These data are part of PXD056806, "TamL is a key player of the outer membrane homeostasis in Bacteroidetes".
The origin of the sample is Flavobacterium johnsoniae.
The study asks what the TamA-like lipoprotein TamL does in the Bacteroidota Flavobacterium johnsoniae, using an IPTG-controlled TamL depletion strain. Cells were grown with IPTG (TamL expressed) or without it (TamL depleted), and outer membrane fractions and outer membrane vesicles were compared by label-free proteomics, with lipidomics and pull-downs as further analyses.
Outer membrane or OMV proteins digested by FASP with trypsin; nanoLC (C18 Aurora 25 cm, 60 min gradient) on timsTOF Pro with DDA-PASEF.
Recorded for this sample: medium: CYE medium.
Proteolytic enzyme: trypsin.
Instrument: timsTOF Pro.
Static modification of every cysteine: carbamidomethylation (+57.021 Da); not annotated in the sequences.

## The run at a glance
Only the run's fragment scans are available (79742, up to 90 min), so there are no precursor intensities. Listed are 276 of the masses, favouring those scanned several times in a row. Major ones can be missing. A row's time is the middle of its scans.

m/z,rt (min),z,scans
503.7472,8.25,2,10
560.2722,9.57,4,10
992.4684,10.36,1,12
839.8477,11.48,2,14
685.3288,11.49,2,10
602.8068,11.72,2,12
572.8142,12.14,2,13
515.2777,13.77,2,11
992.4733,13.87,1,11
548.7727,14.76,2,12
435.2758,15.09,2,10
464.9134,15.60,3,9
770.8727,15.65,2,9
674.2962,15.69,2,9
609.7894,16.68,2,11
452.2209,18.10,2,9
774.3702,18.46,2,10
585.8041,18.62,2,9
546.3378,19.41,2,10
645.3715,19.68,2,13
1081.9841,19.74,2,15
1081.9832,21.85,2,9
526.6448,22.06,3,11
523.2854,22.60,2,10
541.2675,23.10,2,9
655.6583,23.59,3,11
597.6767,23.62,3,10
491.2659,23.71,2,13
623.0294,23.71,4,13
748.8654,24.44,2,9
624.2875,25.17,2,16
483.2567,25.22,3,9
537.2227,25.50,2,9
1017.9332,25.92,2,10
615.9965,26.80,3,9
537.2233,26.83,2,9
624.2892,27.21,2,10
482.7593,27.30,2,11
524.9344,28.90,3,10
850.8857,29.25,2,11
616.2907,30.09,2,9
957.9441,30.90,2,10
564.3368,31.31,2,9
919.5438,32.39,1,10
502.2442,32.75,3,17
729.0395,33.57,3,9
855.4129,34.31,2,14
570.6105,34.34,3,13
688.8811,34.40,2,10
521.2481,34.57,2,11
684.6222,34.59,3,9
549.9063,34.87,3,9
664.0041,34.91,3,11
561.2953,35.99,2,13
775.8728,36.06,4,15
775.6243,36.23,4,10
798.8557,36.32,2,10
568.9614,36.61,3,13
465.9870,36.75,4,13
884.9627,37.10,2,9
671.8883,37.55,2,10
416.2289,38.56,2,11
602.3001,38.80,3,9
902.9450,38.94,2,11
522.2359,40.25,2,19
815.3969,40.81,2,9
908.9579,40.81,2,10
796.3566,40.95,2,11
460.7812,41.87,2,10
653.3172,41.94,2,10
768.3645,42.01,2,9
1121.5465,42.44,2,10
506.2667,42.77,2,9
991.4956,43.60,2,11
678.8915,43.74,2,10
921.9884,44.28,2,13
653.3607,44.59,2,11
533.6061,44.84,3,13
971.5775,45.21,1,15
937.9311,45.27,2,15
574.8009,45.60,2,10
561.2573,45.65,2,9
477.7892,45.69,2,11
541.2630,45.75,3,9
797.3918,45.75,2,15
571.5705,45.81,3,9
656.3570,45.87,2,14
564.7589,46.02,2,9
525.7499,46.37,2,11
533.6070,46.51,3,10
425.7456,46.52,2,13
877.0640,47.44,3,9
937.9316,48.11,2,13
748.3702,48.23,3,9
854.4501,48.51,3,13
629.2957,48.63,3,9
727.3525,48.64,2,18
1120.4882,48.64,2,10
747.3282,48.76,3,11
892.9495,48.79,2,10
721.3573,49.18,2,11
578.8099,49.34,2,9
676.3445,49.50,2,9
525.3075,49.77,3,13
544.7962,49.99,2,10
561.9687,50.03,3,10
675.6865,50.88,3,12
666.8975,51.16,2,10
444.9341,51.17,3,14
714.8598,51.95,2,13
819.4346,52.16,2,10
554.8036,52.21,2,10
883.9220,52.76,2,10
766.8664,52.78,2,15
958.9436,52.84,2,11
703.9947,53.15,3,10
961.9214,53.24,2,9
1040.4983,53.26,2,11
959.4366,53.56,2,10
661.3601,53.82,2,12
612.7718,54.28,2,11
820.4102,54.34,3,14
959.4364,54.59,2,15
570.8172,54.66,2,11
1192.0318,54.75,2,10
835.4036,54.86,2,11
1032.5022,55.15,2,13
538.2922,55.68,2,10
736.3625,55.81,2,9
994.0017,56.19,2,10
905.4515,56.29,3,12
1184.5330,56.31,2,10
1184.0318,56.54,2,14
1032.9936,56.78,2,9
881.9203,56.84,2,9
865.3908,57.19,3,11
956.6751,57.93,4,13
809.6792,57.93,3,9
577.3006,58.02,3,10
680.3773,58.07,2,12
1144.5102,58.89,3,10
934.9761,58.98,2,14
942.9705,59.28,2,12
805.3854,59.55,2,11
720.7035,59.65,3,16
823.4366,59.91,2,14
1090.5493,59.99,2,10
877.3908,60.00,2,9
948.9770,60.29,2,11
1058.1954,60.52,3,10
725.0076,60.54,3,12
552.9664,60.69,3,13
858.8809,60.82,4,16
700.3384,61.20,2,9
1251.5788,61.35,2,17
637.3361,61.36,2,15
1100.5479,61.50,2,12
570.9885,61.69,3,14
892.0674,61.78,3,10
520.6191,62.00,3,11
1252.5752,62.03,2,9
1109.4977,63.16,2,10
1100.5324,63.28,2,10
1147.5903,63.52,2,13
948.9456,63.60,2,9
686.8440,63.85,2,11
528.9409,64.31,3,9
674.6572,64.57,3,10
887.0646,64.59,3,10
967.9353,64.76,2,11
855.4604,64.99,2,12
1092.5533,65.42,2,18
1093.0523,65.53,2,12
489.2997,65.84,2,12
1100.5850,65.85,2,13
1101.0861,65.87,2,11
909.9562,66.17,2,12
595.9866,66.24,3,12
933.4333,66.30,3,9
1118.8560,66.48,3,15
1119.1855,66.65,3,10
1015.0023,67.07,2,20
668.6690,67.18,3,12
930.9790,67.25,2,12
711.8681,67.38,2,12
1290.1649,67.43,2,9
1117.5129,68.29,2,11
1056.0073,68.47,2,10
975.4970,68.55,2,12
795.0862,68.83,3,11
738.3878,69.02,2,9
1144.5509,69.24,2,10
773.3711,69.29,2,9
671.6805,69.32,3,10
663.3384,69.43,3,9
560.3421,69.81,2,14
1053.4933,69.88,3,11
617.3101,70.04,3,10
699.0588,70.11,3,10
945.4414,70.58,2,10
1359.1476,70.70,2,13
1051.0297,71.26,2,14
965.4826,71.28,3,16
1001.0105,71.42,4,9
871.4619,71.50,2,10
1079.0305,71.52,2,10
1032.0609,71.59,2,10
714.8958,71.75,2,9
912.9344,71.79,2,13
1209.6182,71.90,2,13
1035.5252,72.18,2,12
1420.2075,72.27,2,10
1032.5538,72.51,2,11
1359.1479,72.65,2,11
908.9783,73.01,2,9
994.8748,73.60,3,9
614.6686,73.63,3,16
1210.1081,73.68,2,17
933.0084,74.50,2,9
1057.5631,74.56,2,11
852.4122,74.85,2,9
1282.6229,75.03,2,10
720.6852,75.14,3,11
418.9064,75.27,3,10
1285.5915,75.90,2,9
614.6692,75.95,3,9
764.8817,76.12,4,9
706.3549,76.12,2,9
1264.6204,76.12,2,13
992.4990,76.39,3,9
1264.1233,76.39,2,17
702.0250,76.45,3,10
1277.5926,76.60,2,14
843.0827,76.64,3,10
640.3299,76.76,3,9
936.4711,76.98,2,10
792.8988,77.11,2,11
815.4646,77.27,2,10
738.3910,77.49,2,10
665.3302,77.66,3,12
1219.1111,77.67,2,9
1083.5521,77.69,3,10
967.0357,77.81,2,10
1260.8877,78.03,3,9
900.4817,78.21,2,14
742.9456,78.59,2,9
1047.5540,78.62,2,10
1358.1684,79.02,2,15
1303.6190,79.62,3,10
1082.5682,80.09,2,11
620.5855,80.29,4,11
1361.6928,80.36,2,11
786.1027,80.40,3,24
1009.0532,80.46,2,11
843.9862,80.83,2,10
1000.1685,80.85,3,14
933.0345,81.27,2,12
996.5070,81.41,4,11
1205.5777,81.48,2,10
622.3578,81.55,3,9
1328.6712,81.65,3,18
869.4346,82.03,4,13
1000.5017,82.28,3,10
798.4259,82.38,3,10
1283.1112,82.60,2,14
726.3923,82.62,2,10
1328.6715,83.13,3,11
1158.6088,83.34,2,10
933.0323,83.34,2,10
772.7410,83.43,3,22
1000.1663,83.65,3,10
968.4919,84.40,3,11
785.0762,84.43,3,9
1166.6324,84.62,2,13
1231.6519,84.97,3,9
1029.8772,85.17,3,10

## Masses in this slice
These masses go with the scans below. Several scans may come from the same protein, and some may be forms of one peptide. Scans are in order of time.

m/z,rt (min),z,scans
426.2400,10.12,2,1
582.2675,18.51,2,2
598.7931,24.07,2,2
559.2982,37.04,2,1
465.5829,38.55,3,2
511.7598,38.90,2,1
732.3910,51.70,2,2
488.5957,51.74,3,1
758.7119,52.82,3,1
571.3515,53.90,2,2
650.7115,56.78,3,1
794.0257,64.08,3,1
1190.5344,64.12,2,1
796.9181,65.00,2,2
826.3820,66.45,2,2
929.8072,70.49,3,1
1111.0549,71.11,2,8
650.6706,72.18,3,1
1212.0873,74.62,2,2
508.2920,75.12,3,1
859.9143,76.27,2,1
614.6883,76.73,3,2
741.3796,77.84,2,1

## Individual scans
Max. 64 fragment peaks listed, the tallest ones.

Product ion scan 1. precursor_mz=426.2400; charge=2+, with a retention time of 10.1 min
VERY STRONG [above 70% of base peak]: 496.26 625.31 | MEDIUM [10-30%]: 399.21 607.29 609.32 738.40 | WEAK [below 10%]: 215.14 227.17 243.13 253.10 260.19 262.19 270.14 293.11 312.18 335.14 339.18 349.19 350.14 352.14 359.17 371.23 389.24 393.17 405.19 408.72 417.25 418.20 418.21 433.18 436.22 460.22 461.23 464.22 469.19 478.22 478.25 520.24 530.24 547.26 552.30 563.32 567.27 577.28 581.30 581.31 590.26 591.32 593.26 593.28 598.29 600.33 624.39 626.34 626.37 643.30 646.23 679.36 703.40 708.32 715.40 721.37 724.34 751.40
Best hit: LLEPSHR, 99%
Assignments: y4 = 496.26 | y5 = 625.31 | y5-18 = 607.29 | y6 = 738.40 | y3 = 399.21 | y6-17 = 721.37 | y4-18 = 478.25 | b2 = 227.17 | y2 = 312.18 | internal-LE = 243.13
Probably co-isolated: DKGYELK (2+, m/z 426.73): y3 = 389.24 | b4 = 464.22 | y4 = 552.30 | b5 = 593.26 | y5 = 609.32

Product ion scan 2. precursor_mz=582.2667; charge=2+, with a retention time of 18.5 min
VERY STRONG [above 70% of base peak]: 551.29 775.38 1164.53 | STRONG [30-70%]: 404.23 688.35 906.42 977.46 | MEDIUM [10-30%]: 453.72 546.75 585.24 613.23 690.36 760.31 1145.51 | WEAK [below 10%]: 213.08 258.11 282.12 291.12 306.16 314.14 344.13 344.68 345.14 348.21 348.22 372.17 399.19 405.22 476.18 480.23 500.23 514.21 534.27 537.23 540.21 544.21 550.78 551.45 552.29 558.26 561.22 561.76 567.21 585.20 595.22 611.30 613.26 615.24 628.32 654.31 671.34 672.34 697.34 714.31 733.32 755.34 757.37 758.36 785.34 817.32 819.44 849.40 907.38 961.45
Best hit: ADAMSHFGTAR, 99%
Assignments: y7 = 775.38 | y5 = 551.29 | y9 = 977.46 | y6 = 688.35 | y4 = 404.23 | y8 = 906.42 | y10(2+) = 546.75 | b7 = 760.31 | b6 = 613.23 | y8(2+) = 453.72 | a6 = 585.24 | y6(2+) = 344.68 | y9-18(2+) = 480.23 | y7-17 = 758.36 | b8 = 817.32 | b6-18 = 595.22 | y7-18 = 757.37 | b3 = 258.11 | y5-17 = 534.27 | internal-SHF = 372.17 | b5 = 476.18

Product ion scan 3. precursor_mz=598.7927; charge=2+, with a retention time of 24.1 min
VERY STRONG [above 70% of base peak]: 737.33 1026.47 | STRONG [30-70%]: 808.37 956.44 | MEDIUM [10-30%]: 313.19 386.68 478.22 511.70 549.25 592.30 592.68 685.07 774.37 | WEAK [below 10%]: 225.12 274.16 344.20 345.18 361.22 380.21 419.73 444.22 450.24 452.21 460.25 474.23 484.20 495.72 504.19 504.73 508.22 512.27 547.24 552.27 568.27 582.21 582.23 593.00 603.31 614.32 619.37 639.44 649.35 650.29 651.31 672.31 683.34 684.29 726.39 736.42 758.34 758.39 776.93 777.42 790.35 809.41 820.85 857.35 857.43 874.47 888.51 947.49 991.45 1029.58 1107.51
Best hit: AVAFASTAESDK, 99%
Assignments: y7 = 737.33 | y10 = 1026.47 | y8 = 808.37 | y4 = 478.22 | y5 = 549.25 | y6 = 650.29 | b5 = 460.25 | y10-18(2+) = 504.73 | y11-18 = 1107.51 | y8-18 = 790.35

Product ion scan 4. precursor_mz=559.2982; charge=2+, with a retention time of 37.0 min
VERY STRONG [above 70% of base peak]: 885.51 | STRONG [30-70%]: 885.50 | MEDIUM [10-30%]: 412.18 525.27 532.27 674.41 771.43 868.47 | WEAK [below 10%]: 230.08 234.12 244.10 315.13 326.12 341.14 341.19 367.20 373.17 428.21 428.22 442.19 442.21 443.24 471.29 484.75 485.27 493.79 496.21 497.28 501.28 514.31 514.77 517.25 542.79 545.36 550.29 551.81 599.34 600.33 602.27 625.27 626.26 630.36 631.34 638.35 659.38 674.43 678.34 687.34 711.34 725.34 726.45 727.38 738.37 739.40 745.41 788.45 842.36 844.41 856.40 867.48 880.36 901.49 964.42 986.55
Best hit: MTPNEALITK, 99%
Assignments: y8 = 885.50 | y8-17 = 868.47 | internal-PNEAL = 525.27 | y6 = 674.41 | y5 = 545.36 | y9 = 986.55 | internal-PNE = 341.14 | y7 = 788.45 | b6-18 = 626.26 | y9-17(2+) = 485.27 | precursor-18(2+) = 550.29 | internal-NEA = 315.13 | internal-TPNE = 442.19

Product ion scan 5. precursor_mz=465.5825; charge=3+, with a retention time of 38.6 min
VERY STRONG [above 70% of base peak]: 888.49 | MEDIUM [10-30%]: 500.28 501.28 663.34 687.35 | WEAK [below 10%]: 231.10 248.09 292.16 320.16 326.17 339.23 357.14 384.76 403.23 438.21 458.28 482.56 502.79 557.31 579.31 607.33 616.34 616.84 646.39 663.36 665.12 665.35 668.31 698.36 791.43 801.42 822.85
Best hit: YTEIPKYPEVR, 99%
Assignments: y7 = 888.49 | y5 = 663.34 | y4 = 500.28 | internal-TE = 231.10 | y3 = 403.23 | y9-17(2+) = 557.31 | internal-KY = 292.16 | y10(2+) = 616.34 | y6 = 791.43 | y10-18(2+) = 607.33

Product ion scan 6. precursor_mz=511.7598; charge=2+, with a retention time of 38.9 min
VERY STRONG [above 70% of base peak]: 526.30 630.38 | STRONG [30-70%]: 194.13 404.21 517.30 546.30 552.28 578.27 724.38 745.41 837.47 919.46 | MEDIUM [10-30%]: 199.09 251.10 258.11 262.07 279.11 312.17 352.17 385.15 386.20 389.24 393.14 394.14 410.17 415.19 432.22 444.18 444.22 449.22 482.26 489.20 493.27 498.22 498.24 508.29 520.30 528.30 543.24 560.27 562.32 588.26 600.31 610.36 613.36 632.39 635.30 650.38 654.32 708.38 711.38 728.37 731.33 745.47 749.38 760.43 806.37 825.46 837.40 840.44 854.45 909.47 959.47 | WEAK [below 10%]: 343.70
Best hit: NYDILEQK, 99%
Assignments: y5 = 630.38 | y6 = 745.41 | y4 = 517.30 | y3 = 404.21 | b3 = 393.14 | b4-17 = 489.20 | b6-17 = 731.33 | y3-18 = 386.20 | y6-17 = 728.37 | y5-17 = 613.36

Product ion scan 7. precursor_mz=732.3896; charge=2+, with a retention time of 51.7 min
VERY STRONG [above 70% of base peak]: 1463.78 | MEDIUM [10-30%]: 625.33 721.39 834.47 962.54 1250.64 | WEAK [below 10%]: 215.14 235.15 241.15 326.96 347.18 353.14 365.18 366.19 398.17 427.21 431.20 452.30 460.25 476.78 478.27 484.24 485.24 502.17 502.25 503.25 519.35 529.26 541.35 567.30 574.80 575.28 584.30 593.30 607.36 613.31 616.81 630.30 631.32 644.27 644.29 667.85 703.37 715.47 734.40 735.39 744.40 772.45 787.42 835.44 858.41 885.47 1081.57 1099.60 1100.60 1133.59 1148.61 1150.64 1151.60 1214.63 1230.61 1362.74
Best hit: TLTDAQIDKIMSK, 99%
Assignments: precursor = 1463.78 | y6 = 721.39 | y7 = 834.47 | y11(2+) = 625.33 | y8 = 962.54 | b10 13C = 1100.60 | y10 = 1148.61 | y11-17(2+) = 616.81 | y4 = 478.27 | b9-17(2+) = 485.24 | b2 = 215.14 | b10 = 1099.60 | y6-18 = 703.37 | b6 = 630.30 | y10(2+) = 574.80 | y3 = 365.18 | b5 = 502.25 | b8 = 858.41 | b10-18 = 1081.57 | b5-18 = 484.24 | y4-18 = 460.25 | y3-18 = 347.18 | y12 = 1362.74

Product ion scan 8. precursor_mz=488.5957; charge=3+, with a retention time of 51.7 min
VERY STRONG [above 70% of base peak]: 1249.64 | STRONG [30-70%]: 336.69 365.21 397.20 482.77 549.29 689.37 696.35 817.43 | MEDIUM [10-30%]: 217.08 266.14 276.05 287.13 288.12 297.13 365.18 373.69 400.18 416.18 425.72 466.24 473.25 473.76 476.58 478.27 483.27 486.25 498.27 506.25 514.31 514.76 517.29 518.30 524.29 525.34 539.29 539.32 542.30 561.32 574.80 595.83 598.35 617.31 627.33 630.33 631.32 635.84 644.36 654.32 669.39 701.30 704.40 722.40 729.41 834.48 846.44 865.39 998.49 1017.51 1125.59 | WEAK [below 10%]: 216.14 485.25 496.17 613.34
The same neutral mass as scan 7, at another charge and at about the same time. Shared peaks include scan 7's y3, y4, y7 and y10(2+).
Best hit: TLTDAQIDKIMSK, 99%
Assignments: y11 = 1249.64 | y7-17 = 817.43 | internal-TDA = 288.12 | y4 = 478.27 | y9(2+) = 517.29 | internal-TDAQ = 416.18 | y8-17(2+) = 473.25 | y3 = 365.18 | y7 = 834.48 | y10(2+) = 574.80 | y2-18 = 216.14 | b9-17(2+) = 485.25

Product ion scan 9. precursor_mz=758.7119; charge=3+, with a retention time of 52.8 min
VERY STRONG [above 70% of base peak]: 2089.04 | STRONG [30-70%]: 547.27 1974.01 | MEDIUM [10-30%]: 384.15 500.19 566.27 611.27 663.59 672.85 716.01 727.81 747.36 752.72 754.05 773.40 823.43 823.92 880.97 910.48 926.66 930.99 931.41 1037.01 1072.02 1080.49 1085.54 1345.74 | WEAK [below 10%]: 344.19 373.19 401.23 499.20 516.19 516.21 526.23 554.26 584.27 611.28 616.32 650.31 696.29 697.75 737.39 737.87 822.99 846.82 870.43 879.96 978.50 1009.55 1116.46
Best hit: NADNTLTAEISGNLQGKPSSEK, 90%
Assignments: y20 = 2089.04 | y5 = 547.27 | y19 = 1974.01 | y16(2+) = 823.43 | precursor-18(3+) = 752.72 | y21-17(2+) = 1072.02 | b5 = 516.21 | y12(2+) = 616.32 | y14(2+) = 737.39 | b6-18 = 611.28 | y19-18(2+) = 978.50 | y17(2+) = 879.96

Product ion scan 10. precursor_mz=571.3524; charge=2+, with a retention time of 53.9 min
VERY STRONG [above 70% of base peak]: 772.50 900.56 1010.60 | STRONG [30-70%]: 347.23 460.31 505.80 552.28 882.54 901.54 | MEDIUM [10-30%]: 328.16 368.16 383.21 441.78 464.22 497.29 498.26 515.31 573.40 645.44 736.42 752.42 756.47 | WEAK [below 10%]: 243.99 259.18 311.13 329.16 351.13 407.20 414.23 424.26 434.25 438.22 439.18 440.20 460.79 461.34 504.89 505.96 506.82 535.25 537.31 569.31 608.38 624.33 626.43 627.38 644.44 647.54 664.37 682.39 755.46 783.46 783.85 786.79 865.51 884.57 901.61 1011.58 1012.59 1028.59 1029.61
Best hit: IQQQALLSLK, 99%
Assignments: y8 = 900.56 | y9-18 = 1010.60 | y7 = 772.50 | y8-18 = 882.54 | y4 = 460.31 | y9-18(2+) = 505.80 | b5-17 = 552.28 | y3 = 347.23 | y5 = 573.40 | y8-18(2+) = 441.78 | b5 = 569.31 | y9-17 13C = 1012.59 | b6 = 682.39 | y9-17 = 1011.58 | y7-17 = 755.46 | y6-18 = 626.43 | y6 = 644.44

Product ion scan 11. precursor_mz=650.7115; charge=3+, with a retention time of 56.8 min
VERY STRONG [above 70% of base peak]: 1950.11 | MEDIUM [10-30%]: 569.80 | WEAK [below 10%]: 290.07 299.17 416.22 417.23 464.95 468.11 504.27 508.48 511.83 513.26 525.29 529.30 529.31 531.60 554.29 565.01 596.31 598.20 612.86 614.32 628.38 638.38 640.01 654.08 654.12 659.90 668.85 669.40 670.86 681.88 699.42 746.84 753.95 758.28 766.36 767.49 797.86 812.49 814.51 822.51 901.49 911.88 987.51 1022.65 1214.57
Best hit: EENKLGEKPIIAVLPGSR, 90%
Assignments: precursor = 1950.11 | b10(2+) = 569.80 | b9-18(2+) = 504.27 | b5 = 614.32 | y4 = 416.22 | y10(2+) = 511.83 | y5 = 529.31 | b5-18 = 596.31 | b9(2+) = 513.26 | y6 = 628.38 | y10 = 1022.65 | y7 = 699.42 | y13-18(2+) = 659.90 | y8 = 812.49

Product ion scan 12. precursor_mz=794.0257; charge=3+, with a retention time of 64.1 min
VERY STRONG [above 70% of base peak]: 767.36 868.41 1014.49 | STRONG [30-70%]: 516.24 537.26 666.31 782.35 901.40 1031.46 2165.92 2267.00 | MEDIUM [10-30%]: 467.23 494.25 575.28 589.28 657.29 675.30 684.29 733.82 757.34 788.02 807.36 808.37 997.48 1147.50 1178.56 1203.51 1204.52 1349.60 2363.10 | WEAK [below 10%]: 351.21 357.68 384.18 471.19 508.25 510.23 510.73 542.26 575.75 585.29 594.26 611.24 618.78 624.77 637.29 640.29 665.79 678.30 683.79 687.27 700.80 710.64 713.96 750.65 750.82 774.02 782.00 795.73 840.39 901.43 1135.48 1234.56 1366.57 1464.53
Best hit: ITTFDHADIYGDYTTEADFGK, 99%
Assignments: y7 = 767.36 | y8 = 868.41 | b9 = 1014.49 | y9 = 1031.46 | y6 = 666.31 | y5 = 537.26 | b8 = 901.40 | y20 = 2267.00 | y19 = 2165.92 | y9(2+) = 516.24 | y11 13C = 1204.52 | y11 = 1203.51 | precursor-18(3+) = 788.02 | b10(2+) = 589.28 | b12(2+) = 675.30 | b14(2+) = 807.36 | b12 = 1349.60 | b11 = 1234.56 | y7(2+) = 384.18 | y3 = 351.21 | y12 = 1366.57 | y12(2+) = 683.79

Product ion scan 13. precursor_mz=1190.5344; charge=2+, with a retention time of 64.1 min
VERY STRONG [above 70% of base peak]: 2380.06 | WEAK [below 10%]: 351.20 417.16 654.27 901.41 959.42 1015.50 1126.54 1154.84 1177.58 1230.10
Best hit: ITTFDHADIYGDYTTEADFGK, 60%
Assignments: precursor = 2380.06 | y3 = 351.20 | y17(2+) = 959.42 | b8 = 901.41

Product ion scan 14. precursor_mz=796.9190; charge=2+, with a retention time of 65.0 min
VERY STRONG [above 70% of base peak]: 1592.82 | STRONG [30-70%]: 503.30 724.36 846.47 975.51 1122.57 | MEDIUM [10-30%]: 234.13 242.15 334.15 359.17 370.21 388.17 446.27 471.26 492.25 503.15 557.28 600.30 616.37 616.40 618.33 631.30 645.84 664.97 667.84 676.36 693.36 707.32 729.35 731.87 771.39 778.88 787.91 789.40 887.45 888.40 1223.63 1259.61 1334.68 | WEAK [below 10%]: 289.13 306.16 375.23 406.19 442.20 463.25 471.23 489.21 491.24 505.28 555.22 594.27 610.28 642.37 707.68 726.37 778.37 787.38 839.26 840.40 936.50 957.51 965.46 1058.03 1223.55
Best hit: LQQTFETELGASLR, 99%
Assignments: precursor = 1592.82 | y5 = 503.30 | y10 = 1122.57 | y8 = 846.47 | y9 = 975.51 | y6 = 616.37 | y11 = 1223.63 | precursor-18(2+) = 787.91 | b3 = 370.21 | b4 = 471.26 | y12-17(2+) = 667.84 | b2 = 242.15 | b6-18 = 729.35 | b5 = 618.33 | y12(2+) = 676.36 | y13-17(2+) = 731.87 | y12-17 = 1334.68 | y4 = 446.27 | y9-18 = 957.51 | y3 = 375.23

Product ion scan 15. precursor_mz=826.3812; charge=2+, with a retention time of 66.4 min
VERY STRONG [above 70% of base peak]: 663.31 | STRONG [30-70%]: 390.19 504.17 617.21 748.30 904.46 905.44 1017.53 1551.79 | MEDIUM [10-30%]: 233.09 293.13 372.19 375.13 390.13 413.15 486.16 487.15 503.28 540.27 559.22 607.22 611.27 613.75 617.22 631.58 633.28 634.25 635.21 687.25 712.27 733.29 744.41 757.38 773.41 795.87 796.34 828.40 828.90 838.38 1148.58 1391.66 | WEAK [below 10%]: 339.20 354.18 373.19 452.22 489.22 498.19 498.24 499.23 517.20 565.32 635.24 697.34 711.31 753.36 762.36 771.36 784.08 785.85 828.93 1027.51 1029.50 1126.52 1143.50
Best hit: EMENMIQICIENK, 99%
Assignments: y5 = 663.31 | y7 = 904.46 | b6 = 748.30 | b4 = 504.17 | y8 = 1017.53 | y3 = 390.19 | b5-18 = 617.21 | b4-18 = 486.16 | b5 = 635.21 | y3-18 = 372.19 | y11 = 1391.66 | internal-MEN = 375.13 | y4 = 503.28 | b3 = 390.13 | y9 = 1148.58 | a5 = 607.22 | a2 = 233.09 | b4-17 = 487.15 | internal-MIQ = 373.19 | internal-CIEN = 517.20 | y12-17(2+) = 753.36

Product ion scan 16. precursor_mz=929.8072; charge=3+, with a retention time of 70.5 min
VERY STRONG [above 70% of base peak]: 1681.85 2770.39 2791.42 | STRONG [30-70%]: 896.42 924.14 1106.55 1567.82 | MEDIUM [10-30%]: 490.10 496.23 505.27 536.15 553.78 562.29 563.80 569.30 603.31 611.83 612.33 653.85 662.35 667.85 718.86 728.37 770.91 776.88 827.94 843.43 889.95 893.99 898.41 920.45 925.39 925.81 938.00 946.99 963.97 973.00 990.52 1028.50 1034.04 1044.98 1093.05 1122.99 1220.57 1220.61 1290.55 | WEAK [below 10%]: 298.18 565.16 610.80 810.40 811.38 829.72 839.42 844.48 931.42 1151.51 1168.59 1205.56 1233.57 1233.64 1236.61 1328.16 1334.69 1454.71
Best hit: LSTALKEEHNVTMLNPLSSDLSTMR, 90%
Assignments: b15 = 1681.85 | b14 = 1567.82 | precursor-17(3+) = 924.14 | y8 = 896.42 | y10 = 1106.55 | b10(2+) = 562.29 | b11(2+) 13C = 612.33 | b12-17(2+) = 653.85 | y10(2+) = 553.78 | b17-17(2+) = 938.00 | b12(2+) = 662.35 | b9(2+) = 505.27 | b16(2+) = 889.95 | b11-17(2+) = 603.31 | y11 = 1220.61 | b11(2+) = 611.83 | b13-18(2+) = 718.86 | b13 = 1454.71 | y11(2+) = 610.80 | internal-PLS = 298.18

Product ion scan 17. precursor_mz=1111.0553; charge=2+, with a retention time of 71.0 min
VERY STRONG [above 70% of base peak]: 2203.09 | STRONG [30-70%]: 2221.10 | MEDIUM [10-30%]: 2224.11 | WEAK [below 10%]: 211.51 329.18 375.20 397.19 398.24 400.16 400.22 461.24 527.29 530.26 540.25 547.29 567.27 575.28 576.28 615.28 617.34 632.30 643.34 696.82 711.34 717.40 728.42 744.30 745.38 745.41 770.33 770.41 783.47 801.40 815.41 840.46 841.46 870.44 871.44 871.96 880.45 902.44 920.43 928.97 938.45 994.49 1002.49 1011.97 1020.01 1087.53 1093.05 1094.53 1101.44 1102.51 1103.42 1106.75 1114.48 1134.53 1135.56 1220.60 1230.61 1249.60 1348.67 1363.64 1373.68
Best hit: no peptide assigned

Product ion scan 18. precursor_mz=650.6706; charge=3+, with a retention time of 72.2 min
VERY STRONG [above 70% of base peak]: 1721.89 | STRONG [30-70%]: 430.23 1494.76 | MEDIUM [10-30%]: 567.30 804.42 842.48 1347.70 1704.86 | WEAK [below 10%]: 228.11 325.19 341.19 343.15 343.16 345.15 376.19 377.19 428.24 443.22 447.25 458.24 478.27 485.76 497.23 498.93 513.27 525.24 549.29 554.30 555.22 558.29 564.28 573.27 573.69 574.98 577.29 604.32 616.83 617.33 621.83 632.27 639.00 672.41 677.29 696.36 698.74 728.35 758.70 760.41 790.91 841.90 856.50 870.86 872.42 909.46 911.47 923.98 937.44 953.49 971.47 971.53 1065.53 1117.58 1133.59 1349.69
Best hit: DINLFDVYQGNKLPEGK, 99%
Assignments: y15 = 1721.89 | y13 = 1494.76 | y4 = 430.23 | y12 = 1347.70 | y15-17 = 1704.86 | y10(2+) = 567.30 | y8 = 842.48 | y14(2+) = 804.42 | y10 = 1133.59 | y10-18(2+) = 558.29 | b3 = 343.16 | y9(2+) = 485.76 | y11(2+) = 616.83 | internal-LFD = 376.19 | y9-17 = 953.49 | y16-17(2+) = 909.46 | internal-FDVY = 525.24

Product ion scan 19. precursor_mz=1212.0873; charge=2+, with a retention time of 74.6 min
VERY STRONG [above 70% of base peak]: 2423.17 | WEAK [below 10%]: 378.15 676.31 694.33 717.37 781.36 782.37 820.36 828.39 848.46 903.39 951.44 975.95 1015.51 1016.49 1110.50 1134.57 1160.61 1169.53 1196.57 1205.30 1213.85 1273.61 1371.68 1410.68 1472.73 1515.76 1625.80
Best hit: YCGVTISGITVQESPNWLQDR, 90%
Assignments: y11 = 1371.68 | b7 = 781.36 | y8 = 1015.51 | y5 = 717.37 | b8-18 = 820.36 | b6-18 = 676.31 | b6 = 694.33 | y12 = 1472.73 | y14-17 = 1625.80

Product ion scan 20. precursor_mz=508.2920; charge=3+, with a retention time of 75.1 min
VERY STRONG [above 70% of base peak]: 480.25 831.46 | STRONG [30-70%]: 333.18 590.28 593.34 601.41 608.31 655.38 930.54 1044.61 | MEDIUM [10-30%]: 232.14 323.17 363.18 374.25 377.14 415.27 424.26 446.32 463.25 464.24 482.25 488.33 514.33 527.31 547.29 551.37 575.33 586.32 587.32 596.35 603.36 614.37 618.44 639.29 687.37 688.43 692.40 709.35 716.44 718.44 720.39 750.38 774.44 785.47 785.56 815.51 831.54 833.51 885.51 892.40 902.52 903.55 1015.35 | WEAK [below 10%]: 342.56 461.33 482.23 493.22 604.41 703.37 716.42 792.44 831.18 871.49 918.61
Best hit: KVIFIDDVLFTGR, 99%
Assignments: b7 = 831.46 | y4 = 480.25 | b8 = 930.54 | b5 = 601.41 | y5 = 593.34 | y3 = 333.18 | y2 = 232.14 | y5-18 = 575.33 | b6 = 716.44 | b4 = 488.33 | y6 = 692.40

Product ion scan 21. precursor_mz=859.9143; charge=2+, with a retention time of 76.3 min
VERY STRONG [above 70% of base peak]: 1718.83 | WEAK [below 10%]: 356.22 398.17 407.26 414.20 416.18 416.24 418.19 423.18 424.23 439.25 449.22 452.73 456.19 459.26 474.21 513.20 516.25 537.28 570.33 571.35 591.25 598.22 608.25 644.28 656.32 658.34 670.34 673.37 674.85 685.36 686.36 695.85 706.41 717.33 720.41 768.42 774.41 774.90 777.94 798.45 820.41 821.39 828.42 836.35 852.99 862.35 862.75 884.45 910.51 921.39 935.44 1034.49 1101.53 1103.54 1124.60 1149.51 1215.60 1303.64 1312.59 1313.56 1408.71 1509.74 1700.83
Best hit: GDKDLDNYIDYFKL, 90%
Assignments: precursor = 1718.83 | b6 = 644.28 | y10 = 1303.64 | y6 = 798.45 | y3 = 407.26 | b9 = 1034.49 | b4-18 = 398.17 | y4 = 570.33 | y5 = 685.36 | b8 = 921.39 | b11 = 1312.59 | b4 = 416.18 | b10 = 1149.51

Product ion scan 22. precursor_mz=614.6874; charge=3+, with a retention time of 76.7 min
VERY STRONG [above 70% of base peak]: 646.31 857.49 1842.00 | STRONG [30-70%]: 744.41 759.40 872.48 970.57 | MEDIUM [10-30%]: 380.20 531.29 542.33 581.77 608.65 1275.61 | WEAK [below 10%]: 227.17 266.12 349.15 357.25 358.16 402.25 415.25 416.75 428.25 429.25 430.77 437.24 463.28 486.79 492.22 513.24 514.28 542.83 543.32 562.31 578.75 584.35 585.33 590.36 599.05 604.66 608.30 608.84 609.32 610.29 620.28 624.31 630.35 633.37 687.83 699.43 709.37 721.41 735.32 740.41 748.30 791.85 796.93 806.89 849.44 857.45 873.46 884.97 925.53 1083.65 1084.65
Best hit: KGPIFSNLILIDEINR, 99%
Assignments: b8 = 857.49 | y5 = 646.31 | y6 = 759.40 | y7 = 872.48 | b9 = 970.57 | b7 = 744.41 | y4 = 531.29 | b10(2+) = 542.33 | y6(2+) = 380.20 | y3 = 402.25 | internal-IDE = 358.16 | b10 = 1083.65 | internal-LI = 227.17 | b8(2+) = 429.25 | b6 = 630.35 | b5 = 543.32 | b11-17(2+) = 590.36 | internal-SNLI = 428.25

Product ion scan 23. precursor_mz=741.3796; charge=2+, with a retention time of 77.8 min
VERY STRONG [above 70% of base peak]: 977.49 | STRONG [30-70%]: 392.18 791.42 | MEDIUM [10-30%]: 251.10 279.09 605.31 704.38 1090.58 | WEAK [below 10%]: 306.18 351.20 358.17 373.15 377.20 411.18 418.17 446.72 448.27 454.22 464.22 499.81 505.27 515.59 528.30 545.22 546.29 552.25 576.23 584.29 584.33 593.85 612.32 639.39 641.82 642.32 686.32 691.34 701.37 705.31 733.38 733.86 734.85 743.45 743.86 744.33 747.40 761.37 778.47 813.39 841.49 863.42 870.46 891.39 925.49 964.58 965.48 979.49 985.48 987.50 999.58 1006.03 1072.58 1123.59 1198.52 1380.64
Best hit: DYIIWSVEESLK, 99%
Assignments: y8 = 977.49 | y7 = 791.42 | b3 = 392.18 | a2 = 251.10 | y9 = 1090.58 | b2 = 279.09 | y6 = 704.38 | y5 = 605.31 | b4 = 505.27 | b5 = 691.34 | y9-18 = 1072.58

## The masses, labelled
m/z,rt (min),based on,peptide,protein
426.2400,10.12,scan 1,LLEPSHR,Lipid-A-disaccharide synthase (A0A1M6QS95)
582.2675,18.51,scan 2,ADAMSHFGTAR,pheT
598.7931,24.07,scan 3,AVAFASTAESDK,Hypothetical lipoprotein (A5FHJ9)
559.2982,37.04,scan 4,MTPNEALITK,SnoaL-like domain-containing protein (A0A1M5UZJ3)
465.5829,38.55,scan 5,YTEIPKYPEVR,pheT
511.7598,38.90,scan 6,NYDILEQK,Lipid-A-disaccharide synthase (A0A1M6QS95)
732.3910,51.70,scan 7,TLTDAQIDKIMSK,pheT
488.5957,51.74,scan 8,TLTDAQIDKIMSK,pheT
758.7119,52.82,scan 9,NADNTLTAEISGNLQGKPSSEK,Hypothetical lipoprotein (A5FHJ9)
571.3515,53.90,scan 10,IQQQALLSLK,SnoaL-like domain-containing protein (A0A1M5UZJ3)
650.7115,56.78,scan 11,EENKLGEKPIIAVLPGSR,Lipid-A-disaccharide synthase (A0A1M6QS95)
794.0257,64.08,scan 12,ITTFDHADIYGDYTTEADFGK,Predicted oxidoreductase (A0A1M5S2R3)
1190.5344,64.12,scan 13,ITTFDHADIYGDYTTEADFGK (uncertain),"Predicted oxidoreductase (A0A1M5S2R3), if the peptide is right"
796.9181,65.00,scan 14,LQQTFETELGASLR,pheT
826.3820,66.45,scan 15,EMENMIQICIENK,Predicted oxidoreductase (A0A1M5S2R3)
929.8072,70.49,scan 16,LSTALKEEHNVTMLNPLSSDLSTMR,pheT
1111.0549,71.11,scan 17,unassigned,-
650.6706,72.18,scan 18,DINLFDVYQGNKLPEGK,pheT
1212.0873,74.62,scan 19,YCGVTISGITVQESPNWLQDR,pheT
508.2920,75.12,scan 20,KVIFIDDVLFTGR,Pyrimidine operon attenuation protein / uracil phosphoribosyltransferase (A0A1M5IAZ9)
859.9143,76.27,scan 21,GDKDLDNYIDYFKL,trpB
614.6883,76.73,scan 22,KGPIFSNLILIDEINR,MoxR-like ATPase (A0A1M7C4N3)
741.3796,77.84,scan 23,DYIIWSVEESLK,Predicted oxidoreductase (A0A1M5S2R3)

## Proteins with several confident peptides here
- Scans 1, 6 and 11: 3 peptides of Lipid-A-disaccharide synthase (SAMN05444388_101514, A0A1M6QS95). These scans cover residues 180-197, 332-338 and 344-351 of its 371 residues.
- Scans 2, 5, 7, 8, 14, 16, 18 and 19: 7 peptides of Phenylalanine--tRNA ligase beta subunit (pheT, A5FFM8). These scans cover residues 175-185, 230-250, 537-561, 709-719, 749-765 and 780-806 of its 806 residues.
- Scans 3 and 9: 2 peptides of Hypothetical lipoprotein (Fjoh_2288, A5FHJ9). These scans cover residues 100-111 and 131-152 of its 159 residues.
- Scans 4 and 10: 2 peptides of SnoaL-like domain-containing protein (SAMN05444388_11556, A0A1M5UZJ3). These scans cover residues 1-10 and 141-150 of its 156 residues.
- Scans 12, 15 and 23: 3 peptides of Predicted oxidoreductase (SAMN05444388_109100, A0A1M5S2R3). These scans cover residues 27-60 and 99-110 of its 290 residues. Scan 13 may belong here too.